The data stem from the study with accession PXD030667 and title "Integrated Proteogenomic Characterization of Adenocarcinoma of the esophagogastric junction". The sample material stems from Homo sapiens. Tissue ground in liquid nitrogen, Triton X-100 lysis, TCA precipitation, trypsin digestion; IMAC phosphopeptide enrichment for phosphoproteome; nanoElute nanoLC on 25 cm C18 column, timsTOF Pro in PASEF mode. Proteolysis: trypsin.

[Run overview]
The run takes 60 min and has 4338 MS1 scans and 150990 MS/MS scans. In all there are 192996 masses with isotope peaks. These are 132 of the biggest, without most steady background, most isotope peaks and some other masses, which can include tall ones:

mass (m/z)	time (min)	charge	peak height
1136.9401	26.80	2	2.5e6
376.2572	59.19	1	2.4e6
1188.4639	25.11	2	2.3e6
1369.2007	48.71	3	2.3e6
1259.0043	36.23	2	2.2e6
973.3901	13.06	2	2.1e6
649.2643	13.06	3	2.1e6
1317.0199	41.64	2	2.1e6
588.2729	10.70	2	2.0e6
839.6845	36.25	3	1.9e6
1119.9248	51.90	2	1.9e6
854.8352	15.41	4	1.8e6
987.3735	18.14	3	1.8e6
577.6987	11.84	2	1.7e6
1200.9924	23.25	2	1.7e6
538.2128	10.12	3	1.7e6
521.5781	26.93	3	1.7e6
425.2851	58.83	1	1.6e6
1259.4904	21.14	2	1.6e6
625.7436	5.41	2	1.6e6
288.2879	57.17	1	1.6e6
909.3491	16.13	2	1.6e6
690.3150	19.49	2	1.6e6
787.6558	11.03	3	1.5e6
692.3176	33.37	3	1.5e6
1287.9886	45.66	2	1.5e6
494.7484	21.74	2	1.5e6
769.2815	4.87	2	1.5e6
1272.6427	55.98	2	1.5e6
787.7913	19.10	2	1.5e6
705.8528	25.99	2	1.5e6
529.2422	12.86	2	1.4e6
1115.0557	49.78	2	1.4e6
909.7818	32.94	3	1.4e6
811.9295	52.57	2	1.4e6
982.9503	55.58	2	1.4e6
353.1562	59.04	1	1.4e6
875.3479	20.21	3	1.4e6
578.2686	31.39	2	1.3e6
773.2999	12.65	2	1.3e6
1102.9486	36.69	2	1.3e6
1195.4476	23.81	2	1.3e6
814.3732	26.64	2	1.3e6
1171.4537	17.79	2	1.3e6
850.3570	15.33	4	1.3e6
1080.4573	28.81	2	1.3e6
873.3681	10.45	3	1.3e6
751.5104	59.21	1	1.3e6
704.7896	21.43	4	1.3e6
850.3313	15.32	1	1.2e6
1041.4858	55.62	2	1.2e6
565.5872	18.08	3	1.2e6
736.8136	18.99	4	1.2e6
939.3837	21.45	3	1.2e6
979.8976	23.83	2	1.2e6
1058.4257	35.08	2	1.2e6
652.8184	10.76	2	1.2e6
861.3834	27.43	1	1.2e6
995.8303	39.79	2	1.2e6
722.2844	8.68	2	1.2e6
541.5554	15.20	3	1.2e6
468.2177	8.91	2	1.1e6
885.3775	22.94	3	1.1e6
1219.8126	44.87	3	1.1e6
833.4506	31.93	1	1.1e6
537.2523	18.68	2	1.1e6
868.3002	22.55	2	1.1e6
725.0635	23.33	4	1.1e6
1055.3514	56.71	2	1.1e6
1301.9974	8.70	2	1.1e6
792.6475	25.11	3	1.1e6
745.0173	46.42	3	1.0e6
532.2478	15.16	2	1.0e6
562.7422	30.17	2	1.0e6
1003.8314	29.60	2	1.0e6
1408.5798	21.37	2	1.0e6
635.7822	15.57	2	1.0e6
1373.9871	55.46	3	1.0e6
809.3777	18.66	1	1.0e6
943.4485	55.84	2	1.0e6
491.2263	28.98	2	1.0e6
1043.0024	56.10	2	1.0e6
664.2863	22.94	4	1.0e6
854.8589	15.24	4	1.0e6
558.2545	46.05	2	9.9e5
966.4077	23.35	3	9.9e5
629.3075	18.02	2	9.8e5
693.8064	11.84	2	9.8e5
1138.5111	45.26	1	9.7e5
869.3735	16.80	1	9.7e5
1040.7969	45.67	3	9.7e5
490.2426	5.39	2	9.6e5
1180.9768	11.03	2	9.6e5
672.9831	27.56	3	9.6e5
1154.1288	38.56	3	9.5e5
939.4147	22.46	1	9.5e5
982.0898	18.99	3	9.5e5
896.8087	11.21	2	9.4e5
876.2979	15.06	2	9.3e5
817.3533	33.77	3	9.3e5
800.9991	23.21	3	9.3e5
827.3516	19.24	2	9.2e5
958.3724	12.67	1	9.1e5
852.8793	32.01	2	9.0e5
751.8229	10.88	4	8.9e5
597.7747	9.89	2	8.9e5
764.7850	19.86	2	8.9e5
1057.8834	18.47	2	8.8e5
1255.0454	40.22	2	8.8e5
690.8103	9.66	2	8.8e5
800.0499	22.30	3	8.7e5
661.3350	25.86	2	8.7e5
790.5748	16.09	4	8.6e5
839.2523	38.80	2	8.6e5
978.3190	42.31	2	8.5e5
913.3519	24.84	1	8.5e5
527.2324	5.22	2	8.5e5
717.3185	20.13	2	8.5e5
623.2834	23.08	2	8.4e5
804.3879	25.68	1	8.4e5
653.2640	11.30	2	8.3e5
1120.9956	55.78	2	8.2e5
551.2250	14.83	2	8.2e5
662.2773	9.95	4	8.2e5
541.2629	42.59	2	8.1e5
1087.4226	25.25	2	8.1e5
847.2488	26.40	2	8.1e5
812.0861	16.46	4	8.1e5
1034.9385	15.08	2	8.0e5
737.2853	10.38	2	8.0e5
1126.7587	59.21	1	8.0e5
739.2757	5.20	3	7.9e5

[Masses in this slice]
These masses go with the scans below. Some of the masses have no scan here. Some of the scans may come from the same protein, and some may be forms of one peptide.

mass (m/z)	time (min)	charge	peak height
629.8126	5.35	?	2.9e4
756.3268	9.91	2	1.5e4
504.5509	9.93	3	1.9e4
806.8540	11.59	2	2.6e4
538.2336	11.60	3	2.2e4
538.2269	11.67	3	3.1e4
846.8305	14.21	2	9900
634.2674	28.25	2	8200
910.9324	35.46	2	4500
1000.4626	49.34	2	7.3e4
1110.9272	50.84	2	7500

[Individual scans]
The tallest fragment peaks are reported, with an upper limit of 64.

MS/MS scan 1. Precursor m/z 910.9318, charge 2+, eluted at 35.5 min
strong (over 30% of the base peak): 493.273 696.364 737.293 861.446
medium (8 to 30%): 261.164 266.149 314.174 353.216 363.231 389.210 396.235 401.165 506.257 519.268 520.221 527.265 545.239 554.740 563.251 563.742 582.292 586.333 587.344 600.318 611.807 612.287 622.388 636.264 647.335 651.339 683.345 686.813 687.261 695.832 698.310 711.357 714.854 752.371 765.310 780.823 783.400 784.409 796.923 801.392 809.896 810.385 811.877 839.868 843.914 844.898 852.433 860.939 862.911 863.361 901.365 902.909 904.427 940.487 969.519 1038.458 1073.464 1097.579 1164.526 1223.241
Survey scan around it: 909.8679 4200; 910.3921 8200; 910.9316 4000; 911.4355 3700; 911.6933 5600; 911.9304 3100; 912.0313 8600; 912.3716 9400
Candidates:
1) FLQKS(ph)PEQSPPAINAN - fair, 80%
From: Lysosomal cholesterol signaling protein (GPR155, Q7Z3F1), if the peptide is right
Annotation: 696.364 (y7); 493.273 (internal-PPAIN); 582.292 (y6-NH3); 1038.458 (b8); 686.813 (b12-H2O²⁺); 563.251 (b9²⁺); 940.487 (b8-H3PO4); 783.400 (y8); 844.898 (b15²⁺); 752.371 (b13²⁺); 586.333 (b5-H3PO4); 695.832 (b12²⁺); 261.164 (b2); 554.740 (b9-NH3²⁺); 266.149 (internal-PPA)

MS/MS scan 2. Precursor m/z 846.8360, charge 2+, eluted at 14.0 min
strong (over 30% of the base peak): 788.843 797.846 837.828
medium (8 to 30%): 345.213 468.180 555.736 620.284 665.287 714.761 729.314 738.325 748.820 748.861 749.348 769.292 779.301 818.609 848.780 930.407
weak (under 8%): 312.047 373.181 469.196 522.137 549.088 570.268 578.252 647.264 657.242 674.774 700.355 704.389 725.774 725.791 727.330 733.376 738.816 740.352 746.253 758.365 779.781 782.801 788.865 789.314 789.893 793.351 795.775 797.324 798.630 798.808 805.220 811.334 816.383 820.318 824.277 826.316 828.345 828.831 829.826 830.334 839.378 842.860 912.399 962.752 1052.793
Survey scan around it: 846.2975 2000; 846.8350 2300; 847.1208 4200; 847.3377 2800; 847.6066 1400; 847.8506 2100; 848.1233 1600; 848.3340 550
Candidates:
1) EIEHSS(ph)PPSHS(ph)PKT - tentative, 55%
2) EIEHS(ph)SPPSHS(ph)PKT - speculative, 20%
3) EIEHSS(ph)PPS(ph)HSPKT - speculative, 10%
The doubt is over which residue is modified.
From: Lysosomal cholesterol signaling protein (GPR155, Q7Z3F1)
Annotation under the best match: 797.846 (p-H3PO4²⁺); 837.828 (p-H2O²⁺); 930.407 (y8); 665.287 (b6-H3PO4); 738.325 (b13-H3PO4²⁺); 345.213 (y3); 578.252 (b5-H2O); 912.399 (y8-H2O); 725.774 (y12²⁺)

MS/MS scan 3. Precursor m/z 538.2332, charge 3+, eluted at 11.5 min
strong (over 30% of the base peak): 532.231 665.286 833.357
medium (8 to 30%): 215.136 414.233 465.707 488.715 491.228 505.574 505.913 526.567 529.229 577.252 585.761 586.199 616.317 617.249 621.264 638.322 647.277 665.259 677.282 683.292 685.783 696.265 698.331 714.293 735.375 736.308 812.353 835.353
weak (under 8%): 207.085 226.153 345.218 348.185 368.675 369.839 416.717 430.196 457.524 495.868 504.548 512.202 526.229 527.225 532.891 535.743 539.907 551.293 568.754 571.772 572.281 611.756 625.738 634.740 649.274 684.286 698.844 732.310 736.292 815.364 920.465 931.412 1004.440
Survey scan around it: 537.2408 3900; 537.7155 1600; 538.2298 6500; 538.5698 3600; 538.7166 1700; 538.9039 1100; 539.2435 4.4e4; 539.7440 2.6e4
Candidates:
1) EIEHSSPPSHS(ph)PKT - firm, 98%
From: Lysosomal cholesterol signaling protein (GPR155, Q7Z3F1)
Annotation: 665.286 (b6-H2O); 532.231 (p-H2O³⁺); 833.357 (y7); 683.292 (b6); 735.375 (y7-H3PO4); 621.264 (y11²⁺); 714.293 (internal-PSHS(ph)PK); 215.136 (a2); 698.331 (b13-H3PO4²⁺); 414.233 (y4-H3PO4); 677.282 (y12-NH3²⁺); 465.707 (y8²⁺); 736.308 (y6); 505.574 (p-H3PO4³⁺); 585.761 (b11-H3PO4²⁺); 491.228 (b4-H2O); 586.199 (internal-PPSHS(ph)); 638.322 (y6-H3PO4); 685.783 (y12²⁺); 430.196 (b8-H2O²⁺); 345.218 (y3); 649.274 (y5); 625.738 (b11-H2O²⁺); 226.153 (internal-PK); 457.524 (y12³⁺); 416.717 (y8-H3PO4²⁺); 572.281 (y11-H3PO4²⁺); 512.202 (y4); 551.293 (y5-H3PO4); 634.740 (b11²⁺)

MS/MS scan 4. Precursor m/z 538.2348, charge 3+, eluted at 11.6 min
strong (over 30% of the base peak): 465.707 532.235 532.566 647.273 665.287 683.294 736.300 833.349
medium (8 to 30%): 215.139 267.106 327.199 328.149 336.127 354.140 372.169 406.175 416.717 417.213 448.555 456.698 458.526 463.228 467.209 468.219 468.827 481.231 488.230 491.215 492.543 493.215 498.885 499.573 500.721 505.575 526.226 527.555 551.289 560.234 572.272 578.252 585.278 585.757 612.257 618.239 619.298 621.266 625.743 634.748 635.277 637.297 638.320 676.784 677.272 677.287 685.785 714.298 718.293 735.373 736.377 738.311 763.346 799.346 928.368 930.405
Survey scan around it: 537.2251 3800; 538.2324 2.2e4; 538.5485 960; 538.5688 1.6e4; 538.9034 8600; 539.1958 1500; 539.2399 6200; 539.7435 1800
The same precursor as scan 3 and at about the same time. Recurring here: scan 3's b6, b11²⁺, y6, y7, y8²⁺, y11²⁺ and y12²⁺.
Candidates:
1) EIEHSSPPSHS(ph)PKT - good, 95%
From: Lysosomal cholesterol signaling protein (GPR155, Q7Z3F1)
Annotation: 532.566 (p-NH3³⁺); 665.287 (b6-H2O); 683.294 (b6); 532.235 (p-H2O³⁺); 465.707 (y8²⁺); 736.300 (y6); 833.349 (y7); 585.757 (b11-H3PO4²⁺); 638.320 (y6-H3PO4); 551.289 (y5-H3PO4); 578.252 (b5-H2O); 685.785 (y12²⁺); 634.748 (b11²⁺); 215.139 (a2); 572.272 (y11-H3PO4²⁺); 625.743 (b11-H2O²⁺); 714.298 (internal-PSHS(ph)PK); 416.717 (y8-H3PO4²⁺); 327.199 (y3-H2O); 718.293 (y6-H2O); 738.311 (b13-H2O²⁺); 677.272 (y12-NH3²⁺); 735.373 (y7-H3PO4); 267.106 (internal-EH); 612.257 (y11-H2O²⁺); 354.140 (internal-EHS); 621.266 (y11²⁺); 676.784 (y12-H2O²⁺); 930.405 (y8); 505.575 (p-H3PO4³⁺); 336.127 (internal-EHS-H2O); 456.698 (y8-H2O²⁺)

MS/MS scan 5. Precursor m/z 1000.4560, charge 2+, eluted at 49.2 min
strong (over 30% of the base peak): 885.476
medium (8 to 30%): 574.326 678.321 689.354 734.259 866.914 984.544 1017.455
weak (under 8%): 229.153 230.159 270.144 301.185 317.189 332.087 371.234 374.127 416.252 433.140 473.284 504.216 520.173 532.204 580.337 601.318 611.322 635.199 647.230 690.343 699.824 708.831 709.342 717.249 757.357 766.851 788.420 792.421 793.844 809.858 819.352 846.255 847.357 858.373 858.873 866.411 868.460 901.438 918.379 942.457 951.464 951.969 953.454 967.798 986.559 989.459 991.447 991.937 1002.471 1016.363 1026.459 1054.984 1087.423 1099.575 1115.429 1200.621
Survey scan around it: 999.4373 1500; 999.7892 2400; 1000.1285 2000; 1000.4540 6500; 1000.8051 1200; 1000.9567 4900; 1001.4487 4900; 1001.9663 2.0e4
Candidates:
1) GLLSDS(ph)M(ox)TDVPVDTGVAAR - fair, 75%
2) GLLS(ph)DSM(ox)TDVPVDTGVAAR - speculative, 20%
The doubt is over which residue is modified.
From: Tumor protein D54 (TPD52L2, O43399)
Annotation under the best match: 885.476 (y9); 689.354 (y7); 574.326 (y6); 984.544 (y10); 1017.455 (b10-H3PO4); 473.284 (y5); 1099.575 (y11); 951.969 (p-H3PO4²⁺ iso1); 788.420 (y8); 809.858 (y16-H3PO4²⁺); 866.411 (y17-H3PO4²⁺); 1200.621 (y12); 317.189 (y3); 918.379 (b9-H3PO4); 1016.363 (b9); 708.831 (y14-H3PO4²⁺); 858.873 (y16²⁺); 1115.429 (b10); 951.464 (p-H3PO4²⁺); 868.460 (y9-NH3); 991.447 (p-H2O²⁺); 371.234 (b4); 991.937 (p-NH3²⁺)

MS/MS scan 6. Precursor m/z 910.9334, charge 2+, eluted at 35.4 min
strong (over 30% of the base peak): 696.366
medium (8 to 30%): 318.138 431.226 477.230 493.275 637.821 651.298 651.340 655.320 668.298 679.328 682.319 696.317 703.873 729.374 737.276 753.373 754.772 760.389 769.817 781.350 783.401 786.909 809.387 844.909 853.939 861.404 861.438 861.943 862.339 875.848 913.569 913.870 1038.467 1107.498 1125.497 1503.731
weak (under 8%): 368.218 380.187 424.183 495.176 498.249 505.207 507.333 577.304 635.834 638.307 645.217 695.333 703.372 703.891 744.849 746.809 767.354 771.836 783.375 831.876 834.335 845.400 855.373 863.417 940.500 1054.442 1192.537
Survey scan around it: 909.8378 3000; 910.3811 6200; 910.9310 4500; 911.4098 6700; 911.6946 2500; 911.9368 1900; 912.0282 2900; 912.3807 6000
Candidates:
1) FLQKS(ph)PEQSPPAINAN - good, 85%
From: Lysosomal cholesterol signaling protein (GPR155, Q7Z3F1)
Annotation: 696.366 (y7); 1038.467 (b8); 844.909 (b15²⁺); 493.275 (internal-PPAIN); 431.226 (y4); 861.943 (p-H3PO4²⁺); 760.389 (b14-H3PO4²⁺); 651.298 (b11-H2O²⁺); 783.401 (y8); 1125.497 (b9); 703.873 (b13-H3PO4²⁺ iso1); 1503.731 (b13); 809.387 (b14²⁺); 318.138 (y3); 1107.498 (b9-H2O); 940.500 (b8-H3PO4); 703.372 (b13-H3PO4²⁺)

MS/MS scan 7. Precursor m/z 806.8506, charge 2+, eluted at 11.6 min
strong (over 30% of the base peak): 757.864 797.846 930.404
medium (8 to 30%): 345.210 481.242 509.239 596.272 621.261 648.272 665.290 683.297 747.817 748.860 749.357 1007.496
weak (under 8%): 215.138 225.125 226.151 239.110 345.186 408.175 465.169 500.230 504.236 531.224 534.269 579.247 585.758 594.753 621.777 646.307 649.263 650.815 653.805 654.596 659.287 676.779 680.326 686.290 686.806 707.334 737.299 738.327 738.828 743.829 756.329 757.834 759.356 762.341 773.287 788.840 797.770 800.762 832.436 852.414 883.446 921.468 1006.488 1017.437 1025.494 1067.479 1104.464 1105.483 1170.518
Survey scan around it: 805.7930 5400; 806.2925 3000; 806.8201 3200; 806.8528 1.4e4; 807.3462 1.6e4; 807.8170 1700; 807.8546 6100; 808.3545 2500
Same neutral mass as scan 4, at another charge and at about the same time. Shared peaks include that scan's b6, y8 and y11²⁺.
Candidates:
1) EIEHSSPPSHS(ph)PKT - good, 85%
From: Lysosomal cholesterol signaling protein (GPR155, Q7Z3F1)
Annotation: 757.864 (p-H3PO4²⁺); 797.846 (p-H2O²⁺); 930.404 (y8); 665.290 (b6-H2O); 683.297 (b6); 509.239 (b4); 596.272 (b5); 345.210 (y3); 621.261 (y11²⁺); 481.242 (a4); 649.263 (y5); 408.175 (y7-H2O²⁺); 1104.464 (y10); 1006.488 (y10-H3PO4); 738.828 (b13-H2O²⁺ iso1); 215.138 (a2); 1017.437 (y9); 676.779 (y12-H2O²⁺); 762.341 (b7-H2O); 585.758 (b11-H3PO4²⁺); 832.436 (y8-H3PO4); 1170.518 (b11-H3PO4); 225.125 (b2-H2O); 738.327 (b13-H2O²⁺)

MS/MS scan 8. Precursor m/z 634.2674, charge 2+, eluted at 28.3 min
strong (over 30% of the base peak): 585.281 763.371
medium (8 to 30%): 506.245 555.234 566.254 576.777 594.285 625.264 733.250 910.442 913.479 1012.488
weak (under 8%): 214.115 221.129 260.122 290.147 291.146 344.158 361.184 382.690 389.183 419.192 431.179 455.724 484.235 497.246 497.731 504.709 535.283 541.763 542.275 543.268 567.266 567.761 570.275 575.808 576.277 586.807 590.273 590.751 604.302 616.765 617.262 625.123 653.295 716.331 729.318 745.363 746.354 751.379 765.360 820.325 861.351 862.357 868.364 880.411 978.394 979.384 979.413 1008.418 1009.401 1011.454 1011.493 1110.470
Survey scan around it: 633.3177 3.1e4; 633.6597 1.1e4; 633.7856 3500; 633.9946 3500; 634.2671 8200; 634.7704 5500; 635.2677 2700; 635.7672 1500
Candidates:
1) SATFKS(ph)FEDR - firm, 99%
From: Tumor protein D54 (TPD52L2, O43399)
Annotation: 585.281 (p-H3PO4²⁺); 763.371 (y6-H3PO4); 555.234 (y8²⁺); 566.254 (y4); 625.264 (p-H2O²⁺); 733.250 (y5); 910.442 (y7-H3PO4); 506.245 (y8-H3PO4²⁺); 1012.488 (y8-H3PO4 iso1); 1008.418 (y7); 389.183 (b4-H2O); 504.709 (y7²⁺); 1011.493 (y8-H3PO4); 290.147 (y2); 419.192 (y3); 455.724 (y7-H3PO4²⁺); 260.122 (b3); 431.179 (y6²⁺); 535.283 (b5); 604.302 (b6-H3PO4); 751.379 (b7-H3PO4); 861.351 (y6); 978.394 (b8); 590.751 (y9²⁺); 541.763 (y9-H3PO4²⁺); 880.411 (b8-H3PO4)

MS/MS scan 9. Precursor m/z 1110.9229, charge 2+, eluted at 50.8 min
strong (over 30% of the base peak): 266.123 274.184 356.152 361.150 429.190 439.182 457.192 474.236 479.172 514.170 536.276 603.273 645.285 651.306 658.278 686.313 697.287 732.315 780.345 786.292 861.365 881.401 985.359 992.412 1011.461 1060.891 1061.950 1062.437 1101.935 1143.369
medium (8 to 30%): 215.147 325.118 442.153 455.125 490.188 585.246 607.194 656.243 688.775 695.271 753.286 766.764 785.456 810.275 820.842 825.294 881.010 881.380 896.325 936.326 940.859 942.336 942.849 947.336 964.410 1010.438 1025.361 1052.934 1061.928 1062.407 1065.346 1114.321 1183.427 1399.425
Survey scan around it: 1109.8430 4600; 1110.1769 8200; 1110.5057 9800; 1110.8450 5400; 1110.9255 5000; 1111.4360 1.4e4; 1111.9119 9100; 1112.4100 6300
Candidates: unassigned

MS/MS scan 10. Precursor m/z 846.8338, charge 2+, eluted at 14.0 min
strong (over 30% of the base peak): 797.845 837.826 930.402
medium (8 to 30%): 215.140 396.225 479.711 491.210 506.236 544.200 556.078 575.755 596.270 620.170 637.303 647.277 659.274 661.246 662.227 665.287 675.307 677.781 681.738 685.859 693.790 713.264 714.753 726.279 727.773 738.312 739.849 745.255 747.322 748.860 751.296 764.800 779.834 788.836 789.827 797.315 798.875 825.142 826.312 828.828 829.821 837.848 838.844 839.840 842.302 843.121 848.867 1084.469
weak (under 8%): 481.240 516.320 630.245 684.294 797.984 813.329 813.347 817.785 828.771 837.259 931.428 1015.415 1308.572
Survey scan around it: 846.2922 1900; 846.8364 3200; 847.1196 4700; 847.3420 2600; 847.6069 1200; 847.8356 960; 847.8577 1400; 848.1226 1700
Relative to scan 7, the neutral mass is about 79.97 Da heavier. Shared peaks include scan 7's b5 and y8. Moved by the same mass, divided by the ion's charge: that scan's y11²⁺ to 661.246.
Candidates:
1) EIEHSS(ph)PPSHSPKT(ph) - tentative, 55%
2) EIEHSS(ph)PPSHS(ph)PKT - speculative, 30%
The doubt is over which residue is modified.
From: Lysosomal cholesterol signaling protein (GPR155, Q7Z3F1)
Annotation under the best match: 797.845 (p-H3PO4²⁺); 837.826 (p-H2O²⁺); 930.402 (y8); 738.312 (b13-H2O²⁺); 215.140 (a2); 665.287 (b6-H3PO4); 661.246 (y11²⁺); 745.255 (b6-H2O); 842.302 (b7-H2O); 506.236 (internal-PPSHS); 747.322 (b13²⁺); 596.270 (b5)

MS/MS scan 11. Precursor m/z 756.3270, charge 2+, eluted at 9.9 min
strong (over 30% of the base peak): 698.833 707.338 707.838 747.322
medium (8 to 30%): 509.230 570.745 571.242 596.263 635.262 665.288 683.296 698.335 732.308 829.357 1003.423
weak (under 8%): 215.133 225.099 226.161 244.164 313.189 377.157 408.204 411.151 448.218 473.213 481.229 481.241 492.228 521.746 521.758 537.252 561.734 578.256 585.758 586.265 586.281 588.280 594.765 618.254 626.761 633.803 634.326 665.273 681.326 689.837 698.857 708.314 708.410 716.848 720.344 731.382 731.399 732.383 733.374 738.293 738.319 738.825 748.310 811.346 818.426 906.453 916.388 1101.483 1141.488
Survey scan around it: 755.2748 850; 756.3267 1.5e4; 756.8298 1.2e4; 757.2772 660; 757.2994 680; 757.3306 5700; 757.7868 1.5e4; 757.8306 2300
Compared with scan 3, the neutral mass is about 101.04 Da lighter. The peaks in common include scan 3's b6. Moved by the same mass, divided by the ion's charge: scan 3's y6 to 635.262 (y5 here), y7 to 732.308 (y6 here), y11²⁺ to 570.745 (y10²⁺ here).
Candidates:
1) EIEHSSPPSHS(ph)PK - firm, 98%
From: Lysosomal cholesterol signaling protein (GPR155, Q7Z3F1)
Annotation: 707.838 (p-H3PO4²⁺ iso1); 707.338 (p-H3PO4²⁺); 747.322 (p-H2O²⁺); 829.357 (y7); 683.296 (b6); 596.263 (b5); 1003.423 (y9); 635.262 (y5); 570.745 (y10²⁺); 665.288 (b6-H2O); 732.308 (y6); 509.230 (b4); 916.388 (y8); 586.281 (y11-H3PO4²⁺); 313.189 (y3-H3PO4); 225.099 (internal-HS); 1101.483 (b10); 481.241 (a4); 244.164 (y2); 811.346 (y7-H2O); 561.734 (y10-H2O²⁺); 634.326 (y6-H3PO4); 585.758 (b11-H3PO4²⁺); 818.426 (y8-H3PO4); 521.758 (y10-H3PO4²⁺); 578.256 (b5-H2O); 731.382 (y7-H3PO4); 626.761 (y11-NH3²⁺)

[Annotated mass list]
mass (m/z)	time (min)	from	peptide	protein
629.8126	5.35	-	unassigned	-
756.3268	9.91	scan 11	EIEHSSPPSHS(ph)PK	GPR155
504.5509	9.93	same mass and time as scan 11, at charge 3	EIEHSSPPSHS(ph)PK	GPR155
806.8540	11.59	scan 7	EIEHSSPPSHS(ph)PKT	GPR155
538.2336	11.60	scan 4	EIEHSSPPSHS(ph)PKT	GPR155
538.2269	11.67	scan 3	EIEHSSPPSHS(ph)PKT	GPR155
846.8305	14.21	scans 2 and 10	EIEHSS(ph)PPSHS(ph)PKT (site uncertain)	GPR155
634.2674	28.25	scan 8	SATFKS(ph)FEDR	TPD52L2
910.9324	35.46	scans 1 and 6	FLQKS(ph)PEQSPPAINAN	GPR155
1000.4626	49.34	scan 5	GLLSDS(ph)M(ox)TDVPVDTGVAAR (site uncertain)	TPD52L2
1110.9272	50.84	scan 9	unassigned	-

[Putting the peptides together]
- Scans 2, 3, 4, 6, 7, 10 and 11: 3 peptides of Lysosomal cholesterol signaling protein (GPR155, Q7Z3F1). These scans cover residues 833-848 and 857-870 of its 870 residues. Scan 1 may belong here too.
- Scans 5 and 8: 2 peptides of Tumor protein D54 (TPD52L2, O43399). These scans cover residues 16-34 and 161-170 of its 206 residues.